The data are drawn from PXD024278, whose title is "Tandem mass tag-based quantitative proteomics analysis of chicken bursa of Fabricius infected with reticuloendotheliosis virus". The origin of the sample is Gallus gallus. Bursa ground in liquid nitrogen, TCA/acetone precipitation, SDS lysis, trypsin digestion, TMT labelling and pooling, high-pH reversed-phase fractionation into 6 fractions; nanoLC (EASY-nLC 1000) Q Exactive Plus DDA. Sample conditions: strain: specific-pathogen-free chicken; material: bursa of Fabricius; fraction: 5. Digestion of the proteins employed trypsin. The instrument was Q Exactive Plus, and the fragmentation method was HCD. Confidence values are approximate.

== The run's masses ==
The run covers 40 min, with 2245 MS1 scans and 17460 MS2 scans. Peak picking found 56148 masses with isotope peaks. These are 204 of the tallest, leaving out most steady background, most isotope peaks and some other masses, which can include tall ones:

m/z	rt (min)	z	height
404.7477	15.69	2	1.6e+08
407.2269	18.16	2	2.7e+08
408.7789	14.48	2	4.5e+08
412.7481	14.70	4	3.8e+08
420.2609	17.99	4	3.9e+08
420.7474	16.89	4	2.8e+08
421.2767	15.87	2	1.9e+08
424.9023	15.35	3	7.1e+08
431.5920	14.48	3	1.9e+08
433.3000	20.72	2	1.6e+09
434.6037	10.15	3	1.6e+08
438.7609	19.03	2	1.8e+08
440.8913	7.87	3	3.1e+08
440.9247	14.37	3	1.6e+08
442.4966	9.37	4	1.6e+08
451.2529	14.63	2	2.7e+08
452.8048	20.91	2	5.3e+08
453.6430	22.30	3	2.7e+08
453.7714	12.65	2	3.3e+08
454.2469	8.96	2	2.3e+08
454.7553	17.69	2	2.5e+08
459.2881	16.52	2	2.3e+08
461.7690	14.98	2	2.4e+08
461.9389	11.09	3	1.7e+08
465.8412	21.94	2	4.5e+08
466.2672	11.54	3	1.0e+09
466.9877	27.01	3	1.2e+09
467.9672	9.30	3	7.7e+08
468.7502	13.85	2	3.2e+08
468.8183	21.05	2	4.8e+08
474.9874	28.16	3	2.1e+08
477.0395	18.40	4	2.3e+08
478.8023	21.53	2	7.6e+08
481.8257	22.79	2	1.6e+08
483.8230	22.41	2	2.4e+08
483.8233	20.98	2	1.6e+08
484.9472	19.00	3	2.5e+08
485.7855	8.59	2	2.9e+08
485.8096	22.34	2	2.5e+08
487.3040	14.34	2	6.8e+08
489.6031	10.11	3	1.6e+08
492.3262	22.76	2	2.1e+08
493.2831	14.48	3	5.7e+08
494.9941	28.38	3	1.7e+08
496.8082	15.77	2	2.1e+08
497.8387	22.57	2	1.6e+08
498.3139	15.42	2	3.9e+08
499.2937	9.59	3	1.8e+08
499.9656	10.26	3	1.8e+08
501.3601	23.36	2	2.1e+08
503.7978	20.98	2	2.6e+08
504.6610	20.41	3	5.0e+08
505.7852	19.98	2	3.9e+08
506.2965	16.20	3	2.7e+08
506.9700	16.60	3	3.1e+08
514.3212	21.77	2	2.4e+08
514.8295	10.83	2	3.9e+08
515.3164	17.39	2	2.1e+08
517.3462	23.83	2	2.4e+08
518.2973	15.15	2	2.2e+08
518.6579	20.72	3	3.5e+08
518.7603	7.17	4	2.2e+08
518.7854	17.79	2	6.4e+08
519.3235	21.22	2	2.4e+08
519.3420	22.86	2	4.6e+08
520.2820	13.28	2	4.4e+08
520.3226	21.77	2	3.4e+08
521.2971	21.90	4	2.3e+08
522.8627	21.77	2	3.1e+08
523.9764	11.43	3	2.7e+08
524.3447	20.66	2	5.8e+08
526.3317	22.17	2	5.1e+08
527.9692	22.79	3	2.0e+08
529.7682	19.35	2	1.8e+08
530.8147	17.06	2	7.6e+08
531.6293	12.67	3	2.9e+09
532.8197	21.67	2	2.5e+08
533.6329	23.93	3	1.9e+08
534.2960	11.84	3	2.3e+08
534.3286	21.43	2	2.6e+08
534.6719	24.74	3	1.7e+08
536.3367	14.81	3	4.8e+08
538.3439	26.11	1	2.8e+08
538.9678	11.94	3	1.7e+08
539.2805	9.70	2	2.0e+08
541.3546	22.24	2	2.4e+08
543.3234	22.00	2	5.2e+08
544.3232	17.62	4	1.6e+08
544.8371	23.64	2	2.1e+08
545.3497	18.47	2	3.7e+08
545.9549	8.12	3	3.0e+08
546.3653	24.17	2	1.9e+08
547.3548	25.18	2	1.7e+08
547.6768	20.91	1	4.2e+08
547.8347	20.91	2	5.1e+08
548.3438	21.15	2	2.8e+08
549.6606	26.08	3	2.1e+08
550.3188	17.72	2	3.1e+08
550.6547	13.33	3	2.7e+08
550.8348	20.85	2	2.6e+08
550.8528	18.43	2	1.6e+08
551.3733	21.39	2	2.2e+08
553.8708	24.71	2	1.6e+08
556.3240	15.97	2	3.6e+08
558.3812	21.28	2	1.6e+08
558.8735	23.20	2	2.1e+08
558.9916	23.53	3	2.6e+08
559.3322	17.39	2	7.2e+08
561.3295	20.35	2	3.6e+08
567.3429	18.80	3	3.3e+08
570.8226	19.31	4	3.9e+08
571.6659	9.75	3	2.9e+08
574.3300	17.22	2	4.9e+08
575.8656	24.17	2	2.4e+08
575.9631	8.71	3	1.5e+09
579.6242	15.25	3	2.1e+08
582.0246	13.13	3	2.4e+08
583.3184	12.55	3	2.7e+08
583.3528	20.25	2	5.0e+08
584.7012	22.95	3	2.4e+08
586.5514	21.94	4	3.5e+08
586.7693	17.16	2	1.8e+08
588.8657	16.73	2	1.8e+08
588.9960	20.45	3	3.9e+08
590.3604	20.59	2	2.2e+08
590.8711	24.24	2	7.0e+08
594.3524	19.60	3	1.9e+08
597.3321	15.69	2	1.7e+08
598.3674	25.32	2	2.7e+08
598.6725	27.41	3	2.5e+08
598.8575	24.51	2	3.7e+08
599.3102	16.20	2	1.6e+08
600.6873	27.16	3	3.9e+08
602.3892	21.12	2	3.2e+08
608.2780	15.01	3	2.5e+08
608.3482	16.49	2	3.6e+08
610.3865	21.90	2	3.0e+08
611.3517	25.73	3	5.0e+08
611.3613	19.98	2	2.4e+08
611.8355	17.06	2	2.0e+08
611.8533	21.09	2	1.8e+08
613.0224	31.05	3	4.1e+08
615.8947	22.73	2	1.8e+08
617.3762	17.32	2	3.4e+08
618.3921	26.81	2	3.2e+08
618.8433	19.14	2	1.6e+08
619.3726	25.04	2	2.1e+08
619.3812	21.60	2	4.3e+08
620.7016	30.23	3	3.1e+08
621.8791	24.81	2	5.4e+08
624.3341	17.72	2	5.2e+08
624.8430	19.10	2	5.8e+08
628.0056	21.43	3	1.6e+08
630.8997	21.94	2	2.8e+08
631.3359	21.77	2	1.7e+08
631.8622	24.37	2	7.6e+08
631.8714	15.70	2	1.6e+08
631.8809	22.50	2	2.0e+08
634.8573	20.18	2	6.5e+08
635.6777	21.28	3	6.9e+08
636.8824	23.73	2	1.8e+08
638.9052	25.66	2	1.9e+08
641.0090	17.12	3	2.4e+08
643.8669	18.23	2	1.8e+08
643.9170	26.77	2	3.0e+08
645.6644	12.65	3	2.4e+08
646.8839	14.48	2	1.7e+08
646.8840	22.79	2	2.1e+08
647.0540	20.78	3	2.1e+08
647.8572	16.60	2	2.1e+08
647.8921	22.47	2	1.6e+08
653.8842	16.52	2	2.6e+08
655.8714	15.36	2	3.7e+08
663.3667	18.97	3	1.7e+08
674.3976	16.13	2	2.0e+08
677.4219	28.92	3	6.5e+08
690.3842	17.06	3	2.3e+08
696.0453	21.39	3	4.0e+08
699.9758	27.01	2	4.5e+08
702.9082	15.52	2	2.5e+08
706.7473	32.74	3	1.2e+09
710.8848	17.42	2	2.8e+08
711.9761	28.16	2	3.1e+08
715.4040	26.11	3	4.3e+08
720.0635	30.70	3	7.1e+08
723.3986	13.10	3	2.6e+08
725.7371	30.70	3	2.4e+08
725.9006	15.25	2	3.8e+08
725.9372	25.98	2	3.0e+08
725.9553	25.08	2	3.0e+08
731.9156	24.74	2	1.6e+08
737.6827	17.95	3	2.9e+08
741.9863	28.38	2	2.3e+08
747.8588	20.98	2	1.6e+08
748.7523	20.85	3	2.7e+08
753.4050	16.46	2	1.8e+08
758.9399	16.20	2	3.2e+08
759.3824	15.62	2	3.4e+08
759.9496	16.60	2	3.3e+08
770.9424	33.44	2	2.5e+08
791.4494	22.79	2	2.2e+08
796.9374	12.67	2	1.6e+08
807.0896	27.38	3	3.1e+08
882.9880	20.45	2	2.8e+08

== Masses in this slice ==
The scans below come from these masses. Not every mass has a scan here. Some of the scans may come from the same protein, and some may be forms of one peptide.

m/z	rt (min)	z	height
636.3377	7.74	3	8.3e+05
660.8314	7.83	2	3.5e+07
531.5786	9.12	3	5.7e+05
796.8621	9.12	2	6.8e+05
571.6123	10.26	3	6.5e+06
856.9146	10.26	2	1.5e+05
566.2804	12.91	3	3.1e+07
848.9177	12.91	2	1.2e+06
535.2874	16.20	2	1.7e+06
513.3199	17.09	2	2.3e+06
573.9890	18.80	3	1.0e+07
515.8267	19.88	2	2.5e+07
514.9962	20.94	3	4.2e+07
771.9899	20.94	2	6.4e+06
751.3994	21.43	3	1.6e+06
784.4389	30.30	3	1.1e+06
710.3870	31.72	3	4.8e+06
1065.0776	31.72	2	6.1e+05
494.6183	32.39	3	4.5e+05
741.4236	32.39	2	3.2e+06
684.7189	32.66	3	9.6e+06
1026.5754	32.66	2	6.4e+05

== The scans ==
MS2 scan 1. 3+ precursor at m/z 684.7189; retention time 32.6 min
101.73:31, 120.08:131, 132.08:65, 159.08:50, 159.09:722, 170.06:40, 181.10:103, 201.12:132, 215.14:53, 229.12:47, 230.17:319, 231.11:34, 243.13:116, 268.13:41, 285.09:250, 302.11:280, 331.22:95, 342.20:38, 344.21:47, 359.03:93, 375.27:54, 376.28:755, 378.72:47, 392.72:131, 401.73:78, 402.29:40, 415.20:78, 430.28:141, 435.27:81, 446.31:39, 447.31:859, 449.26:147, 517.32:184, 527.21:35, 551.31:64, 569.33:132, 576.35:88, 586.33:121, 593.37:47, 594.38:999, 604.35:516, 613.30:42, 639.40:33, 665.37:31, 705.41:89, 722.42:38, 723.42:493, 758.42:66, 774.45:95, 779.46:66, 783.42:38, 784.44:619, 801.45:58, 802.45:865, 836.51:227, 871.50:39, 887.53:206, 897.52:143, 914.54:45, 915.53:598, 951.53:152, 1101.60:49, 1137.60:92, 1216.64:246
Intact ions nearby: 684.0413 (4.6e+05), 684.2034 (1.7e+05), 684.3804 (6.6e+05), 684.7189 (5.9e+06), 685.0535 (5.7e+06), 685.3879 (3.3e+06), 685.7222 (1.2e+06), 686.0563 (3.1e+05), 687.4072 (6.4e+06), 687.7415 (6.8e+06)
Ions assigned: 120.08 [imm F] | 159.09 [imm W] | 201.12 [DL-CO internal] | 215.14 [TI internal] | 229.12 [DL internal] | 230.17 [whole tag] | 243.13 [LE internal] | 302.11 [WD internal] | 331.22 [b1] | 376.28 [y1] | 402.29 [a2] | 415.20 [IWD internal] | 430.28 [b2] | 447.31 [y2] | 517.32 [b3] | 576.35 [a4] | 586.33 [b4-H2O] | 594.38 [y3] | 604.35 [b4] | 613.30 [PTIWD internal] | 705.41 [y4-H2O] | 723.42 [y4] | 774.45 [a6] | 784.44 [b6-H2O] | 802.45 [b6] | 836.51 [y5] | 887.53 [a7] | 897.52 [b7-H2O] | 915.53 [b7] | 951.53 [y6] | 1137.60 [y7] | 1216.64 [b9]
Call: (+229.16)-TVSSPTIWDLEFAK(+229.16) (high)
Protein: Small ribosomal subunit protein mS31 (MRPS31, A0A8V0XHK5)

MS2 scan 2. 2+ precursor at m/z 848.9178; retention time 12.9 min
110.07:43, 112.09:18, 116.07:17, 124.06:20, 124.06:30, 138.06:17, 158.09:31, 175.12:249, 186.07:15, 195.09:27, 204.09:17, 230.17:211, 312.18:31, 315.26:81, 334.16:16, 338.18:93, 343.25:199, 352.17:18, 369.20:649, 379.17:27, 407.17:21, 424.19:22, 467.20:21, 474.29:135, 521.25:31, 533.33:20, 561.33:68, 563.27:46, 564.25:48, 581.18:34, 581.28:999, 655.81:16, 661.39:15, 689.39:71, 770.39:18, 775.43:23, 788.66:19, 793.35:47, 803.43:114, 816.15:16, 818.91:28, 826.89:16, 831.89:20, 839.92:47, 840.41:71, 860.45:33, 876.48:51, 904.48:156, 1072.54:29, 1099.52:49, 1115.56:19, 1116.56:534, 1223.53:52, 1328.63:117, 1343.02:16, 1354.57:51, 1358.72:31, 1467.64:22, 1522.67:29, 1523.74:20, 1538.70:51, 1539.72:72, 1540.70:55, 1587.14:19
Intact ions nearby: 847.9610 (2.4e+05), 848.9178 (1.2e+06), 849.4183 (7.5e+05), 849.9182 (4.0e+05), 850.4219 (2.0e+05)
Ions assigned: 110.07 [imm H] | 112.09 [imm R-NH3] | 158.09 [y1-NH3] | 175.12 [y1] | 195.09 [GH internal] | 230.17 [whole tag] | 312.18 [y2] | 315.26 [a1] | 343.25 [b1] | 352.17 [y3-NH3] | 369.20 [y3] | 407.17 [PDGH internal] | 467.20 [y4-NH3] | 474.29 [b2] | 533.33 [a3] | 561.33 [b3] | 563.27 [y5-H2O] | 564.25 [y5-NH3] | 581.28 [y5] | 661.39 [a4] | 689.39 [b4] | 775.43 [a5] | 793.35 [y7] | 803.43 [b5] | 839.92 [p-H2O(2+)] | 840.41 [p-NH3(2+)] | 876.48 [a6] | 904.48 [b6] | 1099.52 [b8-NH3] | 1116.56 [b8] | 1223.53 [y11] | 1328.63 [b10] | 1354.57 [y12]
Call: (+229.16)-LMSQNTPDPDGHR (high)
Protein: 3-hydroxyacyl-CoA dehydrogenase type-2 (HSD17B10, A0A8V0X2T8)

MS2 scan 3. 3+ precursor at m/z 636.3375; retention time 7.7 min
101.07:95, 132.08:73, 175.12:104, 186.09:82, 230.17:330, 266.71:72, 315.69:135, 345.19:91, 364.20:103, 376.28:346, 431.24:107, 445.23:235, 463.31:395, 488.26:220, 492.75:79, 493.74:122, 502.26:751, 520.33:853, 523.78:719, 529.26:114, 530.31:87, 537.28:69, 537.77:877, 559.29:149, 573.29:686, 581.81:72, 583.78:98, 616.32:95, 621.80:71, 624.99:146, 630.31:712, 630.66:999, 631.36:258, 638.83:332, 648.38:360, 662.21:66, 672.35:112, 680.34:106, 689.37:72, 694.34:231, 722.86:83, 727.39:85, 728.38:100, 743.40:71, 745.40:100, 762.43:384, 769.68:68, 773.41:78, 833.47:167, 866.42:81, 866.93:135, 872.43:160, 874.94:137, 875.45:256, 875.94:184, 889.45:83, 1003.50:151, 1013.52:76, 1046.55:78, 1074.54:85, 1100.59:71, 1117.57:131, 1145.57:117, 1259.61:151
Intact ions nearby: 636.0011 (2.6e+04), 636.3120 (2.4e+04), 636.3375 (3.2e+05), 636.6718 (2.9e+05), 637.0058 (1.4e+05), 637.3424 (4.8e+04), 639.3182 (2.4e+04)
Ions assigned: 101.07 [imm Q] | 186.09 [NA internal] | 230.17 [whole tag] | 315.69 [y4-H2O(2+)] | 345.19 [b4(2+)] | 376.28 [y1] | 445.23 [b6(2+)] | 463.31 [y2] | 493.74 [b7-NH3(2+)] | 502.26 [b7(2+)] | 520.33 [y3] | 529.26 [b8-NH3(2+)] | 537.77 [b8(2+)] | 573.29 [b9(2+)] | 621.80 [b10-NH3(2+)] | 630.31 [b10(2+)] | 630.66 [p-NH3(3+)] | 631.36 [y4-NH3] | 648.38 [y4] | 672.35 [b4-NH3] | 689.37 [b4] | 694.34 [b11(2+)] | 722.86 [b12(2+)] | 743.40 [b5-NH3] | 745.40 [y5-NH3] | 762.43 [y5] | 833.47 [y6] | 872.43 [b6-NH3] | 889.45 [b6] | 1003.50 [b7] | 1046.55 [a8] | 1074.54 [b8] | 1117.57 [a9] | 1145.57 [b9] | 1259.61 [b10]
Call: (+229.16)-SRSEAENAANQGSK(+229.16) (high)
Protein: RNA binding motif protein 27 (RBM27, F1NM59)

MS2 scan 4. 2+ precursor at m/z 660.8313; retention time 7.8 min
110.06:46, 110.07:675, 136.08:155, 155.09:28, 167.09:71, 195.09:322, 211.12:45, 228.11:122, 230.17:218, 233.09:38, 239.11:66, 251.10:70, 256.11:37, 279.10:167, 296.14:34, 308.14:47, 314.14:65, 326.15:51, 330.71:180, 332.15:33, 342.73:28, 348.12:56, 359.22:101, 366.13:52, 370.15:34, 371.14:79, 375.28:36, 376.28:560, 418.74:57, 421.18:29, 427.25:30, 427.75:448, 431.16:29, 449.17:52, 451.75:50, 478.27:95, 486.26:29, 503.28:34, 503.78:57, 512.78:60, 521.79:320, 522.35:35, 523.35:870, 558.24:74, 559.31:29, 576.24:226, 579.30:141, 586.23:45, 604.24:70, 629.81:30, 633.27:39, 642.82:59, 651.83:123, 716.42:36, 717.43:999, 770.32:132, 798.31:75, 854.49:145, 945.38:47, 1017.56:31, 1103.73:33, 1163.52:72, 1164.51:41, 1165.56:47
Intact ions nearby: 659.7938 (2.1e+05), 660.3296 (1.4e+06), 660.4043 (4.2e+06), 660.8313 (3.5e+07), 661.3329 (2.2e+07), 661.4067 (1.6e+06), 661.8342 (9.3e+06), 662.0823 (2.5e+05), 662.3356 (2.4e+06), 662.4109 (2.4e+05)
Ions assigned: 110.07 [imm H] | 136.08 [imm Y] | 167.09 [HG-CO internal] | 195.09 [HG internal] | 211.12 [TH-CO internal] | 230.17 [whole tag] | 239.11 [TH internal] | 251.10 [a2] | 279.10 [b2] | 296.14 [THG internal] | 308.14 [STH-H2O internal] | 326.15 [STH internal] | 332.15 [HGH internal] | 348.12 [b3-H2O] | 359.22 [y4(2+)] | 366.13 [b3] | 376.28 [y1] | 427.75 [y5(2+)] | 449.17 [b4-H2O] | 478.27 [y6(2+)] | 512.78 [y7-H2O(2+)] | 521.79 [y7(2+)] | 523.35 [y2] | 576.24 [a5] | 579.30 [y8(2+)] | 586.23 [b5-H2O] | 604.24 [b5] | 651.83 [p-H2O(2+)] | 717.43 [y4] | 770.32 [a7] | 798.31 [b7] | 854.49 [y5] | 945.38 [b8]
Call: YDSTHGHFK(+229.16) (high)
Protein: Glyceraldehyde-3-phosphate dehydrogenase (GAPDH, P00356)

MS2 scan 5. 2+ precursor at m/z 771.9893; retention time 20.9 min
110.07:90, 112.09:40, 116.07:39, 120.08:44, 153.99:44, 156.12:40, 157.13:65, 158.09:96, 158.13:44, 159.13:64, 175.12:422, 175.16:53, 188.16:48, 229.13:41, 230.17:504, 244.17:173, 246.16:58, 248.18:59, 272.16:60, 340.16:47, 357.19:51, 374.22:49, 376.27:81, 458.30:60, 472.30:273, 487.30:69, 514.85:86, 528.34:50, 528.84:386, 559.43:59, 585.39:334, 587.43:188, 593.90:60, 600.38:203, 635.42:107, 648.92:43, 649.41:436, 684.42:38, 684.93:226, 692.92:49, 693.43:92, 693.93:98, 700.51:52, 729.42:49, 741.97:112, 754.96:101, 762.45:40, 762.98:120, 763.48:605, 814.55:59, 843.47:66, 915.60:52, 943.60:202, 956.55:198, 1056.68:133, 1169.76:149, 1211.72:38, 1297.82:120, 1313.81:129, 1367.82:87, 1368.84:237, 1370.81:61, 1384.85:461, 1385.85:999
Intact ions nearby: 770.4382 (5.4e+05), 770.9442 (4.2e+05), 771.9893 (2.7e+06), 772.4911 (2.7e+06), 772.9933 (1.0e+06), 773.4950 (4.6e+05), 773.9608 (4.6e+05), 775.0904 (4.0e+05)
Ions assigned: 112.09 [imm R-NH3] | 158.09 [y1-NH3] | 175.12 [y1] | 229.13 [y2-NH3] | 230.17 [whole tag] | 246.16 [y2] | 357.19 [y3-NH3] | 374.22 [y3] | 472.30 [b4(2+)] | 487.30 [y4] | 528.84 [b5(2+)] | 559.43 [a1] | 585.39 [b6(2+)] | 587.43 [b1] | 600.38 [y5] | 649.41 [b7(2+)] | 684.93 [b8(2+)] | 700.51 [b2] | 729.42 [y6] | 762.98 [p-H2O(2+)] | 763.48 [p-NH3(2+)] | 814.55 [b3] | 843.47 [y7] | 915.60 [a4] | 943.60 [b4] | 956.55 [y8] | 1056.68 [b5] | 1169.76 [b6] | 1297.82 [b7]
Call: (+229.16)-K(+229.16)LNEILQAR (high)
Protein: Eukaryotic translation initiation factor 3 subunit C N-terminal domain-containing protein (A0A8V0X7S3)

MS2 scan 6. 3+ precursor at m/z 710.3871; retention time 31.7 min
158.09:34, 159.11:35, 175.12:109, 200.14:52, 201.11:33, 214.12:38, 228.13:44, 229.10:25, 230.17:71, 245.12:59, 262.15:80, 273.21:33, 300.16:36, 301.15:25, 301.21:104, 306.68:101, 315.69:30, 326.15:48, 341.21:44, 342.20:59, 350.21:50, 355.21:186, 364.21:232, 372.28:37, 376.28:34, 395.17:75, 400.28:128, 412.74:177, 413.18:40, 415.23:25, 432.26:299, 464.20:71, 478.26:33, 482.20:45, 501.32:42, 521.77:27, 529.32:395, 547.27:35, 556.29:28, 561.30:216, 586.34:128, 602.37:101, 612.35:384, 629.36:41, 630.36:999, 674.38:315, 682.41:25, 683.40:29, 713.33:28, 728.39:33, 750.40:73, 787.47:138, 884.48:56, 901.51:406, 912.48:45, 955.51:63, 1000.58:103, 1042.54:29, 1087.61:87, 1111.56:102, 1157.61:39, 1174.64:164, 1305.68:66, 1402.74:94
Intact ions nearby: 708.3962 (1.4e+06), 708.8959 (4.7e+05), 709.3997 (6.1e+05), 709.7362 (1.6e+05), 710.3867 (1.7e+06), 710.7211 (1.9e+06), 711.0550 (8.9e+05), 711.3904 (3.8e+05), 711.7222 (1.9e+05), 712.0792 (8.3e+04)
Ions assigned: 158.09 [y1-NH3] | 175.12 [y1] | 200.14 [NL-CO internal] | 201.11 [PM-CO internal] | 214.12 [VN internal] | 228.13 [NL internal] | 229.10 [PM internal] | 230.17 [whole tag] | 245.12 [y2-NH3] | 262.15 [y2] | 273.21 [a1] | 300.16 [LEG internal] | 301.15 [SVN internal] | 301.21 [b1] | 326.15 [PPM internal] | 372.28 [a2] | 400.28 [b2] | 413.18 [PPMS internal] | 415.23 [y4-NH3] | 432.26 [y4] | 501.32 [a3] | 529.32 [b3] | 561.30 [y5] | 602.37 [a4] | 612.35 [b4-H2O] | 630.36 [b4] | 674.38 [y6] | 750.40 [y14(2+)] | 787.47 [y7] | 884.48 [y8-NH3] | 901.51 [y8] | 955.51 [b7] | 1000.58 [y9] | 1042.54 [b8] | 1087.61 [y10] | 1111.56 [b9-H2O] | 1157.61 [y11-NH3] | 1174.64 [y11] | 1305.68 [y12] | 1402.74 [y13]
Call: (+229.16)-AVETPPMSSVNLLEGLSR (high)
Protein: GTPase-activating protein and VPS9 domain-containing protein 1 (GAPVD1, A0A3Q2TVQ8)

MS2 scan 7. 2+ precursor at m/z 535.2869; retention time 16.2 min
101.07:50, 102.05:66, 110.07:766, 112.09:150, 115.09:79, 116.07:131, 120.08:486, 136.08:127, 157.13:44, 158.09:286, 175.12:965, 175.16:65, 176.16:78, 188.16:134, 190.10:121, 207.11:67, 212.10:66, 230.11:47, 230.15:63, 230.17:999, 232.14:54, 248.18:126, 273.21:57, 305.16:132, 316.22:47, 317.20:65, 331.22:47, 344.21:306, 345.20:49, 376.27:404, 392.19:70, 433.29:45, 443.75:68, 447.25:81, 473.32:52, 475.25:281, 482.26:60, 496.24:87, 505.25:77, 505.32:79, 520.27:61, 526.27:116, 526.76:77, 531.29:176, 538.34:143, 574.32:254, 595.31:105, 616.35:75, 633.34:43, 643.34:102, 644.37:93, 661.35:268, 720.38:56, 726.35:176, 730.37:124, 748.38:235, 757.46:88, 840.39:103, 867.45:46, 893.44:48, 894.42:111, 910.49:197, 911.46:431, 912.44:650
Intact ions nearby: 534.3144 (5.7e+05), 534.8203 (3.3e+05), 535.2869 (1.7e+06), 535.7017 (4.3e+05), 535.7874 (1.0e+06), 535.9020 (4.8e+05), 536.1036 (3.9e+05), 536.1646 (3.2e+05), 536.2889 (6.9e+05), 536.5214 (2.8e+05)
Ions assigned: 112.09 [imm R-NH3] | 120.08 [imm F] | 158.09 [y1-NH3] | 175.12 [y1] | 230.17 [whole tag] | 305.16 [y2-NH3] | 316.22 [a1] | 344.21 [b1] | 392.19 [y3-NH3] | 447.25 [a2] | 475.25 [b2] | 496.24 [y4] | 526.27 [p-H2O(2+)] | 526.76 [p-NH3(2+)] | 574.32 [b3] | 595.31 [y5] | 643.34 [b4-H2O] | 661.35 [b4] | 720.38 [a5] | 726.35 [y6] | 730.37 [b5-H2O] | 748.38 [b5]
Call: (+229.16)-NMVSSFR (high)
Protein: Protein inhibitor of activated STAT 2 (PIAS2, Q5ZIN4)

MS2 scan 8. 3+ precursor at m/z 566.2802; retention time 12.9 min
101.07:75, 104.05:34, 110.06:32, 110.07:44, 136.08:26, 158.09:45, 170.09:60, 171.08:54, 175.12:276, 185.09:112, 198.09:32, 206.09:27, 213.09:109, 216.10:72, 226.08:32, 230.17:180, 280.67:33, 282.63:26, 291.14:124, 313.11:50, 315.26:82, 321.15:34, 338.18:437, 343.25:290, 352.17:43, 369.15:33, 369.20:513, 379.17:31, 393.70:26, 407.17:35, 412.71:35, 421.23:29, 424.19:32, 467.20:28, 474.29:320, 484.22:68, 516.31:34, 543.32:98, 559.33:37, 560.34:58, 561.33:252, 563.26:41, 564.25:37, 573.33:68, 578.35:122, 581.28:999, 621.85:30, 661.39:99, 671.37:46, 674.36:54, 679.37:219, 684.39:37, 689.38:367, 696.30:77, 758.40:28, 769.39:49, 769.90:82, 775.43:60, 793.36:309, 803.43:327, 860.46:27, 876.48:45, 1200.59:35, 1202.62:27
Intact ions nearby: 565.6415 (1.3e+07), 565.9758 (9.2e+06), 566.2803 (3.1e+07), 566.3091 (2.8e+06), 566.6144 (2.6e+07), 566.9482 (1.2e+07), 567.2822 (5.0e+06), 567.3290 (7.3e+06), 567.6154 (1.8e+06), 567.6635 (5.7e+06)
The same neutral mass as scan 2, in a different charge state and at about the same time. The peaks in common include that scan's b2, b3, b4, b5, y1, y3, y5 and y7.
Ions assigned: 101.07 [imm Q] | 104.05 [imm M] | 110.07 [imm H] | 158.09 [y1-NH3] | 175.12 [y1] | 185.09 [PD-CO internal] | 198.09 [SQ-H2O internal] | 213.09 [PD internal] | 216.10 [SQ internal] | 230.17 [whole tag] | 282.63 [y5-NH3(2+)] | 291.14 [y5(2+)] | 315.26 [a1] | 343.25 [b1] | 352.17 [y3-NH3] | 369.20 [y3] | 407.17 [PDGH internal] | 467.20 [y4-NH3] | 474.29 [b2] | 484.22 [y4] | 543.32 [b3-H2O] | 561.33 [b3] | 563.26 [y5-H2O] | 564.25 [y5-NH3] | 581.28 [y5] | 661.39 [a4] | 671.37 [b4-H2O] | 689.38 [b4] | 696.30 [y6] | 775.43 [a5] | 793.36 [y7] | 803.43 [b5]
Call: (+229.16)-LMSQNTPDPDGHR (high)
Protein: 3-hydroxyacyl-CoA dehydrogenase type-2 (HSD17B10, A0A8V0X2T8)

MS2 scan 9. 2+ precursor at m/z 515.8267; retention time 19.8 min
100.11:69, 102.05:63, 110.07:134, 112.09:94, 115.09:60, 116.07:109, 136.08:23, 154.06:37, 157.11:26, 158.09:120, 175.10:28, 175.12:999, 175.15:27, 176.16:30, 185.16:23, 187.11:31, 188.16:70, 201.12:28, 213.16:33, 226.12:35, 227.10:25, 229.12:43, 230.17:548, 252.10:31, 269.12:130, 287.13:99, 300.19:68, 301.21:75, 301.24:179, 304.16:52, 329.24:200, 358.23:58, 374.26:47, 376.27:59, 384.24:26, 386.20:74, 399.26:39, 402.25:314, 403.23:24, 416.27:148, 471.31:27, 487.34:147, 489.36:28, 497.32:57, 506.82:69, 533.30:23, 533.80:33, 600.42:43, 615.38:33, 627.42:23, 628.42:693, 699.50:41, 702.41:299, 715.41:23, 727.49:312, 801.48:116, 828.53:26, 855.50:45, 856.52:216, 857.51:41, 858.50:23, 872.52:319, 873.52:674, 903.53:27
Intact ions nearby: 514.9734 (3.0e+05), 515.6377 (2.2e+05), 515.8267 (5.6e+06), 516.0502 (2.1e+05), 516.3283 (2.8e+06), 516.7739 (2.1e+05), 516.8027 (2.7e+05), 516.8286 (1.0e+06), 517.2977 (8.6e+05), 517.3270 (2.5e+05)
Ions assigned: 102.05 [imm E] | 112.09 [imm R-NH3] | 157.11 [y1-H2O] | 158.09 [y1-NH3] | 175.12 [y1] | 185.16 [VL-CO internal] | 187.11 [SV internal] | 201.12 [VE-CO internal] | 213.16 [VL internal] | 229.12 [VE internal] | 230.17 [whole tag] | 287.13 [y2-NH3] | 300.19 [SVL internal] | 301.24 [a1] | 304.16 [y2] | 329.24 [b1] | 386.20 [y3-NH3] | 399.26 [SVLV internal] | 403.23 [y3] | 416.27 [b2] | 487.34 [a3] | 497.32 [b3-H2O] | 506.82 [p-H2O(2+)] | 600.42 [a4] | 615.38 [y5] | 628.42 [b4] | 699.50 [a5] | 702.41 [y6] | 727.49 [b5] | 856.52 [b6]
Call: (+229.16)-VSVLVER (fairly high)
Protein: Wiskott-Aldrich syndrome protein family member (WASF2, H9L0D7)

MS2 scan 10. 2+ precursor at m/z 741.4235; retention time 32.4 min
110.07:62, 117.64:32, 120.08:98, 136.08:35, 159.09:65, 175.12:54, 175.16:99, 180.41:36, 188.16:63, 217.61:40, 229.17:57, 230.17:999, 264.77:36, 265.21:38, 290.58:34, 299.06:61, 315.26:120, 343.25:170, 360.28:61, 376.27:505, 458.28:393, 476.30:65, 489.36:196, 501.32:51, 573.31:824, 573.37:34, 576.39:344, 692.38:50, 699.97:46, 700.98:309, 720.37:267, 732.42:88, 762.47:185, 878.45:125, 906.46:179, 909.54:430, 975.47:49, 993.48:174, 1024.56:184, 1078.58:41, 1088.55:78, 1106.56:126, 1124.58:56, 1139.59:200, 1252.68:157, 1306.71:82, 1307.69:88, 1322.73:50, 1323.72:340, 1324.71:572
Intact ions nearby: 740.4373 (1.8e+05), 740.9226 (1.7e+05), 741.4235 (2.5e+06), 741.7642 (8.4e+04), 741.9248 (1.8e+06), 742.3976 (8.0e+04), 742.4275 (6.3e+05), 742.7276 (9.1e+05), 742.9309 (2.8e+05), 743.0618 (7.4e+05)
Ions assigned: 120.08 [imm F] | 159.09 [imm W] | 230.17 [whole tag] | 315.26 [a1] | 343.25 [b1] | 376.27 [y1] | 458.28 [b2] | 489.36 [y2] | 573.31 [b3] | 576.39 [y3] | 692.38 [a4] | 720.37 [b4] | 732.42 [p-H2O(2+)] | 762.47 [y4] | 878.45 [a5] | 906.46 [b5] | 909.54 [y5] | 975.47 [b6-H2O] | 993.48 [b6] | 1024.56 [y6] | 1078.58 [a7] | 1088.55 [b7-H2O] | 1106.56 [b7] | 1139.59 [y7]
Call: (+229.16)-LDDFWSLK(+229.16) (high)
Protein: Muskelin (RCJMB04_29f23, Q5ZI84)

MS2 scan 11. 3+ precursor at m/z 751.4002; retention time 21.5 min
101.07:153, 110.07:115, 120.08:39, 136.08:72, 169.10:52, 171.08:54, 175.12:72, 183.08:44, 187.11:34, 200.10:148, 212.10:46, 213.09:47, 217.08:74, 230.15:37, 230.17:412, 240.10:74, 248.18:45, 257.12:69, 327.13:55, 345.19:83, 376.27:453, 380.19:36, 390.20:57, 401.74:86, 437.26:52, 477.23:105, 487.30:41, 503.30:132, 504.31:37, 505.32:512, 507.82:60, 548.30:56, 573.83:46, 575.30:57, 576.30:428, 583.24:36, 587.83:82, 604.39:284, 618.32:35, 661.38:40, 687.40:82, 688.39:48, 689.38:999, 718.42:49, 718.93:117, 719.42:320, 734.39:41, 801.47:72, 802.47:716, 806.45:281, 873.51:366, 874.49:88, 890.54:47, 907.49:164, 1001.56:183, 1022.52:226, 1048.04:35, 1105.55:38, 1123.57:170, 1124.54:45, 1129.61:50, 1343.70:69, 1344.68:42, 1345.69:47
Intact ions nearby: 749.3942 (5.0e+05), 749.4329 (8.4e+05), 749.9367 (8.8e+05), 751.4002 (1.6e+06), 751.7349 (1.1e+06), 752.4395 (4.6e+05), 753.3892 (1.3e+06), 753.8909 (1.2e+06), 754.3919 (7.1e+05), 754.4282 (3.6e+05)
Ions assigned: 101.07 [imm Q] | 169.10 [SV-H2O internal] | 187.11 [SV internal] | 200.10 [AQ internal] | 217.08 [TD internal] | 230.17 [whole tag] | 257.12 [QQ internal] | 376.27 [y1] | 390.20 [b1] | 477.23 [b2] | 487.30 [y2-H2O] | 505.32 [y2] | 548.30 [a3] | 576.30 [b3] | 604.39 [y3] | 689.38 [b4] | 719.42 [y4] | 802.47 [b5] | 806.45 [y5] | 873.51 [b6] | 907.49 [y6] | 1001.56 [b7] | 1022.52 [y7] | 1105.55 [y8-H2O] | 1123.57 [y8] | 1129.61 [b8] | 1345.69 [b10]
Call: (+229.16)-C(+57.02)SVLIAQQTDTSDVEK(+229.16) (high)
Protein: Ran GTPase-activating protein 1 (RCJMB04_19c24, Q5ZJD2)

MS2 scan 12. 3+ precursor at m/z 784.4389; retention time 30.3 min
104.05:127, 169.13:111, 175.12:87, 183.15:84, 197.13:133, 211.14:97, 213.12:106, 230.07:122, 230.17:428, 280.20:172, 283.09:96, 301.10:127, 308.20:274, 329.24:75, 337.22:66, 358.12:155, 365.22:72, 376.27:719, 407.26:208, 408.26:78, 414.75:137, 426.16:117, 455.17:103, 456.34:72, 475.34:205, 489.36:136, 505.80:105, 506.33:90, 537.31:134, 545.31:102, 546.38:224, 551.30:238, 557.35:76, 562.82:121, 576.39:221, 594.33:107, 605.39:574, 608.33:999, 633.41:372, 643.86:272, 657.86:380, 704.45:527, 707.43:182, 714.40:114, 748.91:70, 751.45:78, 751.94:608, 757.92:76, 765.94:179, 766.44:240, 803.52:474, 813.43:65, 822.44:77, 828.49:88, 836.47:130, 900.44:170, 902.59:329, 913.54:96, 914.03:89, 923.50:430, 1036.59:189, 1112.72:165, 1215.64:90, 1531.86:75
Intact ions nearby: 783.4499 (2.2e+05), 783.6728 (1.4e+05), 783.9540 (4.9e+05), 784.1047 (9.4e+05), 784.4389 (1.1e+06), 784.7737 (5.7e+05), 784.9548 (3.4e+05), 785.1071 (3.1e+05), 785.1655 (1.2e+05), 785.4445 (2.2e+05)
Ions assigned: 104.05 [imm M] | 230.17 [whole tag] | 376.27 [y1] | 414.75 [b6(2+)] | 475.34 [y2] | 551.30 [b8(2+)] | 576.39 [y3] | 608.33 [b9(2+)] | 657.86 [b10(2+)] | 707.43 [y4] | 714.40 [b11(2+)] | 748.91 [b12-H2O(2+)] | 757.92 [b12(2+)] | 813.43 [b13-H2O(2+)] | 822.44 [b13(2+)] | 828.49 [b6] | 836.47 [y5] | 923.50 [y6] | 1036.59 [y7] | 1215.64 [b9]
Call: (+229.16)-RGGTINIC(+57.02)NVISEMTVK(+229.16) picked at isotope +1 (high)
Protein: Small ribosomal subunit protein mS31 (MRPS31, A0A8V0XHK5)

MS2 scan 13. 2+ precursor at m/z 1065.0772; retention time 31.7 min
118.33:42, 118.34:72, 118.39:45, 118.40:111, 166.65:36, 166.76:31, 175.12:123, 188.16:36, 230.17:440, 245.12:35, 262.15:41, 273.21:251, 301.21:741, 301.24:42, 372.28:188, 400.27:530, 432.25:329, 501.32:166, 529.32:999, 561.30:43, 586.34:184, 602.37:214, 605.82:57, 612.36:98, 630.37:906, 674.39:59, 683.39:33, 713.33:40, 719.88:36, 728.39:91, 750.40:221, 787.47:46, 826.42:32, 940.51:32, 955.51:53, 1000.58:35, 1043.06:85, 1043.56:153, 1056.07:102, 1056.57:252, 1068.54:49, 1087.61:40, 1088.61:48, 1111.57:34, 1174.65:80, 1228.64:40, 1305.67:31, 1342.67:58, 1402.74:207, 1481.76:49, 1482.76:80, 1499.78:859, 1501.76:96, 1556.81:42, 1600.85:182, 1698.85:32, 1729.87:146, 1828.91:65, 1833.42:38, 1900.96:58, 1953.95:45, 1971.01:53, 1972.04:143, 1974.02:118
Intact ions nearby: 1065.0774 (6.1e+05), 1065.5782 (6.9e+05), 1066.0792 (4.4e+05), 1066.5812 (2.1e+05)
The same neutral mass as scan 6, in a different charge state and at about the same time. Recurring here: scan 6's y6, y7, y9, y10, y11, y12, y13 and y14(2+).
Ions assigned: 175.12 [y1] | 230.17 [whole tag] | 245.12 [y2-NH3] | 262.15 [y2] | 273.21 [a1] | 301.21 [b1] | 372.28 [a2] | 400.27 [b2] | 432.25 [y4] | 501.32 [a3] | 529.32 [b3] | 561.30 [y5] | 602.37 [a4] | 612.36 [b4-H2O] | 630.37 [b4] | 674.39 [y6] | 750.40 [y14(2+)] | 787.47 [y7] | 955.51 [b7] | 1000.58 [y9] | 1056.07 [p-H2O(2+)] | 1056.57 [p-NH3(2+)] | 1087.61 [y10] | 1088.61 [y10+i] | 1111.57 [b9-H2O] | 1174.65 [y11] | 1228.64 [b10] | 1305.67 [y12] | 1342.67 [b11] | 1402.74 [y13] | 1481.76 [y14-H2O] | 1482.76 [y14-NH3] | 1499.78 [y14] | 1600.85 [y15] | 1729.87 [y16]
Call: (+229.16)-AVETPPMSSVNLLEGLSR (high)
Protein: GTPase-activating protein and VPS9 domain-containing protein 1 (GAPVD1, A0A3Q2TVQ8)

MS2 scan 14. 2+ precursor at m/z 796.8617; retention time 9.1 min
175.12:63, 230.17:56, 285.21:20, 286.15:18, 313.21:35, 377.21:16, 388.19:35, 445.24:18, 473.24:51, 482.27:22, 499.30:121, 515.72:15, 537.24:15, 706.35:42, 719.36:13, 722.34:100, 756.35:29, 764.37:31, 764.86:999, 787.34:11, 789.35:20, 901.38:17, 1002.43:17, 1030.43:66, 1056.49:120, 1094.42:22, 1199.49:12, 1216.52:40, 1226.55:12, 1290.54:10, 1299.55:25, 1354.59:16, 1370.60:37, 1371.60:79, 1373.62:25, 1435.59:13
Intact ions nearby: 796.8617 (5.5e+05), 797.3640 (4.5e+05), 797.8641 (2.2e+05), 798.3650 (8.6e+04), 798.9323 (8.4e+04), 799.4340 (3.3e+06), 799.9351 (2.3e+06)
Ions assigned: 175.12 [y1] | 230.17 [whole tag] | 286.15 [y2-NH3] | 377.21 [b1] | 473.24 [b2-CH4SO] | 482.27 [y4-NH3] | 499.30 [y4] | 537.24 [b2] | 764.86 [p-CH4SO(2+)] | 787.34 [b5-CH4SO] | 901.38 [b6-CH4SO] | 1030.43 [b7-CH4SO] | 1056.49 [y9] | 1094.42 [b7] | 1199.49 [y10-NH3] | 1216.52 [y10] | 1226.55 [b9-CH4SO] | 1290.54 [b9]
Call: (+229.16)-M(+15.99)C(+57.02)PGC(+57.02)NEPVQR (high)
Protein: E3 ubiquitin-protein ligase Hakai (CBLL1, Q5ZHZ4)

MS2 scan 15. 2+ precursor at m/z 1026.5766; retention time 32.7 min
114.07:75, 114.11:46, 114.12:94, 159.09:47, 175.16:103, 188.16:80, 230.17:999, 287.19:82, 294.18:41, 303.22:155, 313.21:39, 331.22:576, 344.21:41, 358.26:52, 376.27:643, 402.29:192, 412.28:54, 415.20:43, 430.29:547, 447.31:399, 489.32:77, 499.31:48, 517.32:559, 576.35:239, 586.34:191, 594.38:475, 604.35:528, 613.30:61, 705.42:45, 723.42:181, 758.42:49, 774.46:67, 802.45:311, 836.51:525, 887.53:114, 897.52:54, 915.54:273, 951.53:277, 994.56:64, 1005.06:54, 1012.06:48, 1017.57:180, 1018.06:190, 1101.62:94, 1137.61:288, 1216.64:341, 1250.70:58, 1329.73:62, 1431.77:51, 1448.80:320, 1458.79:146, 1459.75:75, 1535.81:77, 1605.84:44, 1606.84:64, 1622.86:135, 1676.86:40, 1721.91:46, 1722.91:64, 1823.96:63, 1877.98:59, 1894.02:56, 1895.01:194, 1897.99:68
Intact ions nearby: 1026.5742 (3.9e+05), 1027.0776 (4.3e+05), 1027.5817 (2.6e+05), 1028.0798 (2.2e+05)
The same neutral mass as scan 1, in a different charge state and at about the same time. The peaks in common include scan 1's b9, y1, y2, y3, y4, y5, y6 and y7.
Ions assigned: 159.09 [imm W] | 230.17 [whole tag] | 303.22 [a1] | 331.22 [b1] | 358.26 [y1-H2O] | 376.27 [y1] | 402.29 [a2] | 412.28 [b2-H2O] | 415.20 [IWD internal] | 430.29 [b2] | 447.31 [y2] | 489.32 [a3] | 499.31 [b3-H2O] | 517.32 [b3] | 576.35 [a4] | 586.34 [b4-H2O] | 594.38 [y3] | 604.35 [b4] | 613.30 [PTIWD internal] | 705.42 [y4-H2O] | 723.42 [y4] | 774.46 [a6] | 802.45 [b6] | 836.51 [y5] | 887.53 [a7] | 897.52 [b7-H2O] | 915.54 [b7] | 951.53 [y6] | 1017.57 [p-H2O(2+)] | 1018.06 [p-NH3(2+)] | 1101.62 [b8] | 1137.61 [y7] | 1216.64 [b9] | 1250.70 [y8] | 1329.73 [b10] | 1431.77 [y10-NH3] | 1448.80 [y10] | 1535.81 [y11] | 1605.84 [b12] | 1606.84 [b12+i] | 1622.86 [y12] | 1676.86 [b13] | 1721.91 [y13] | 1722.91 [y13+i]
Call: (+229.16)-TVSSPTIWDLEFAK(+229.16) (high)
Protein: Small ribosomal subunit protein mS31 (MRPS31, A0A8V0XHK5)

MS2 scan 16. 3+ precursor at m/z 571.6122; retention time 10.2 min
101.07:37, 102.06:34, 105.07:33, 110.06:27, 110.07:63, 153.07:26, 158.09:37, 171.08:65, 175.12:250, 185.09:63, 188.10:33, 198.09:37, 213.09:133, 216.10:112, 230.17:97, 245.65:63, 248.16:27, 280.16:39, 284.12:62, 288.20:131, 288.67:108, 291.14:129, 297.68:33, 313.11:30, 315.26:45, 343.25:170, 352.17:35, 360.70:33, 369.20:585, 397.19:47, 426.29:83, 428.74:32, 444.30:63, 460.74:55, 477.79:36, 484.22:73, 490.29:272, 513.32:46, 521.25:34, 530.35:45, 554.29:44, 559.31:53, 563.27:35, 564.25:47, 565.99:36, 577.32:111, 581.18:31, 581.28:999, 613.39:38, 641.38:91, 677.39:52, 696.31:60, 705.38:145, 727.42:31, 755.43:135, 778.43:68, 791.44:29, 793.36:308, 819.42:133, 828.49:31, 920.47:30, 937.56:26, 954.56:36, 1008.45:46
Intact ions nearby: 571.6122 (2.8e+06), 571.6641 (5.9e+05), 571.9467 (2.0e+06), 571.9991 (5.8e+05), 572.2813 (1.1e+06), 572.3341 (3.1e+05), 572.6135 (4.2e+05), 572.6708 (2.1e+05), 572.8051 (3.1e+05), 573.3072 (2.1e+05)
Relative to scan 2, this peptide measures about 15.99 Da heavier. Recurring here: scan 2's b1, y1, y3, y5 and y7. Moved by the same mass: that scan's b2 to 490.29, b3 to 577.32, b4 to 705.38, b5 to 819.42, b6 to 920.47.
Ions assigned: 101.07 [imm Q] | 110.07 [imm H] | 158.09 [y1-NH3] | 175.12 [y1] | 185.09 [PD-CO internal] | 188.10 [SQ-CO internal] | 198.09 [SQ-H2O internal] | 213.09 [PD internal] | 216.10 [SQ internal] | 230.17 [whole tag] | 291.14 [y5(2+)] | 315.26 [a1] | 343.25 [b1] | 352.17 [y3-NH3] | 369.20 [y3] | 397.19 [y7(2+)] | 426.29 [b2-CH4SO] | 484.22 [y4] | 490.29 [b2] | 513.32 [b3-CH4SO] | 559.31 [b3-H2O] | 563.27 [y5-H2O] | 564.25 [y5-NH3] | 577.32 [b3] | 581.28 [y5] | 641.38 [b4-CH4SO] | 677.39 [a4] | 696.31 [y6] | 705.38 [b4] | 755.43 [b5-CH4SO] | 793.36 [y7] | 819.42 [b5] | 920.47 [b6] | 1008.45 [y9]
Call: (+229.16)-LM(+15.99)SQNTPDPDGHR (high)
Protein: 3-hydroxyacyl-CoA dehydrogenase type-2 (HSD17B10, A0A8V0X2T8)

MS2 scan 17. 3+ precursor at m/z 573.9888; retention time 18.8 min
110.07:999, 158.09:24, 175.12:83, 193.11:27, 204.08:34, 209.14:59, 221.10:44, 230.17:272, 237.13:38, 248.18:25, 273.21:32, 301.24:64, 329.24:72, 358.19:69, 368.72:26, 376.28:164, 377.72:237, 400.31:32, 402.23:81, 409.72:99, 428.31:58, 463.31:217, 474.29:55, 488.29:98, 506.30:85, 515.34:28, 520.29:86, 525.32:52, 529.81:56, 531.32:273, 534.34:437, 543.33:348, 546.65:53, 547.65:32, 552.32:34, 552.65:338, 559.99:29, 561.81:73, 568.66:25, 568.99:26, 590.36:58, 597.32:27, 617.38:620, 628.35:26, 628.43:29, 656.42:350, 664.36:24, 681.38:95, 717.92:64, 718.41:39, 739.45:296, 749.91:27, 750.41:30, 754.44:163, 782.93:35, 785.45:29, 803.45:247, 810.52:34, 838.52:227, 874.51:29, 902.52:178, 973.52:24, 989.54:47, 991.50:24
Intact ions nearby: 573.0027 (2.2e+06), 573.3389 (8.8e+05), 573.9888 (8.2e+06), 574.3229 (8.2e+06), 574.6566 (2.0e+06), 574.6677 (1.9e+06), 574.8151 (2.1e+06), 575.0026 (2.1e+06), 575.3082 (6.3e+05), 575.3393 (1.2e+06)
Ions assigned: 110.07 [imm H] | 209.14 [VH-CO internal] | 230.17 [whole tag] | 237.13 [VH internal] | 301.24 [a1] | 329.24 [b1] | 376.28 [y1] | 377.72 [y5-CH4SO(2+)] | 400.31 [a2] | 409.72 [y5(2+)] | 428.31 [b2] | 463.31 [y2] | 515.34 [a3] | 520.29 [b7(2+)] | 534.34 [y3] | 543.33 [b3] | 552.65 [p-CH4SO(3+)] | 617.38 [y4-CH4SO] | 656.42 [b4] | 664.36 [y4-NH3] | 681.38 [y4] | 739.45 [b5-CH4SO] | 754.44 [y5-CH4SO] | 785.45 [b5-H2O] | 803.45 [b5] | 838.52 [b6-CH4SO] | 902.52 [b6]
Call: (+229.16)-VVDLM(+15.99)VHM(+15.99)ASK(+229.16) (high)
Protein: Glyceraldehyde-3-phosphate dehydrogenase (GAPDH, P00356)

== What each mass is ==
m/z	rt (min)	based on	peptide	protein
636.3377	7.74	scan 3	(+229.16)-SRSEAENAANQGSK(+229.16)	RBM27
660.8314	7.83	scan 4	YDSTHGHFK(+229.16)	GAPDH
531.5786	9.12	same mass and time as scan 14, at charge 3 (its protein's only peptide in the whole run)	(+229.16)-M(+15.99)C(+57.02)PGC(+57.02)NEPVQR	CBLL1 (rests on one peptide)
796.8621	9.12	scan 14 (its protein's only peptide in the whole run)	(+229.16)-M(+15.99)C(+57.02)PGC(+57.02)NEPVQR	CBLL1 (rests on one peptide)
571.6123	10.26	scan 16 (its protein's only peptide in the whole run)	(+229.16)-LM(+15.99)SQNTPDPDGHR	HSD17B10 (rests on one peptide)
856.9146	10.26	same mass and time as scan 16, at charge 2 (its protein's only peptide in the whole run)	(+229.16)-LM(+15.99)SQNTPDPDGHR	HSD17B10 (rests on one peptide)
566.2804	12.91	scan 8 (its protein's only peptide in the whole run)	(+229.16)-LMSQNTPDPDGHR	HSD17B10 (rests on one peptide)
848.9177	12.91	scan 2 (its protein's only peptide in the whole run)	(+229.16)-LMSQNTPDPDGHR	HSD17B10 (rests on one peptide)
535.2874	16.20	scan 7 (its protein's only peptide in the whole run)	(+229.16)-NMVSSFR	PIAS2 (rests on one peptide)
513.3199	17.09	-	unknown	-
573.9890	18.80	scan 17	(+229.16)-VVDLM(+15.99)VHM(+15.99)ASK(+229.16)	GAPDH
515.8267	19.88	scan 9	(+229.16)-VSVLVER	WASF2
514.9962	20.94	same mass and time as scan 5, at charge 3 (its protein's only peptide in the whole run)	(+229.16)-K(+229.16)LNEILQAR	Eukaryotic translation initiation factor 3 subunit C N-terminal domain-containing protein (A0A8V0X7S3) (rests on one peptide)
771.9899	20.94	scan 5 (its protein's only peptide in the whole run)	(+229.16)-K(+229.16)LNEILQAR	Eukaryotic translation initiation factor 3 subunit C N-terminal domain-containing protein (A0A8V0X7S3) (rests on one peptide)
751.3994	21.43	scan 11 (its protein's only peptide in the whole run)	(+229.16)-C(+57.02)SVLIAQQTDTSDVEK(+229.16)	Ran GTPase-activating protein 1 (Q5ZJD2) (rests on one peptide)
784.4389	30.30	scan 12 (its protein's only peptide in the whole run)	(+229.16)-RGGTINIC(+57.02)NVISEMTVK(+229.16) picked at isotope +1	MRPS31 (rests on one peptide)
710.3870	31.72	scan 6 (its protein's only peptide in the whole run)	(+229.16)-AVETPPMSSVNLLEGLSR	GAPVD1 (rests on one peptide)
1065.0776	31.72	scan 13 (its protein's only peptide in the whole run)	(+229.16)-AVETPPMSSVNLLEGLSR	GAPVD1 (rests on one peptide)
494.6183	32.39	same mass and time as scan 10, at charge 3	(+229.16)-LDDFWSLK(+229.16)	Muskelin (Q5ZI84)
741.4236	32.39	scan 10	(+229.16)-LDDFWSLK(+229.16)	Muskelin (Q5ZI84)
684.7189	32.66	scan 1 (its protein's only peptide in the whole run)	(+229.16)-TVSSPTIWDLEFAK(+229.16)	MRPS31 (rests on one peptide)
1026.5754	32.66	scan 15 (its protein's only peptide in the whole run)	(+229.16)-TVSSPTIWDLEFAK(+229.16)	MRPS31 (rests on one peptide)

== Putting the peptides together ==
- Scans 1, 12 and 15: 2 peptides of Small ribosomal subunit protein mS31 (MRPS31, A0A8V0XHK5). These scans cover residues 166-182 and 245-258 of its 363 residues.
- Scans 4 and 17: 2 peptides of Glyceraldehyde-3-phosphate dehydrogenase (GAPDH, P00356). These scans cover residues 47-55 and 322-332 of its 333 residues.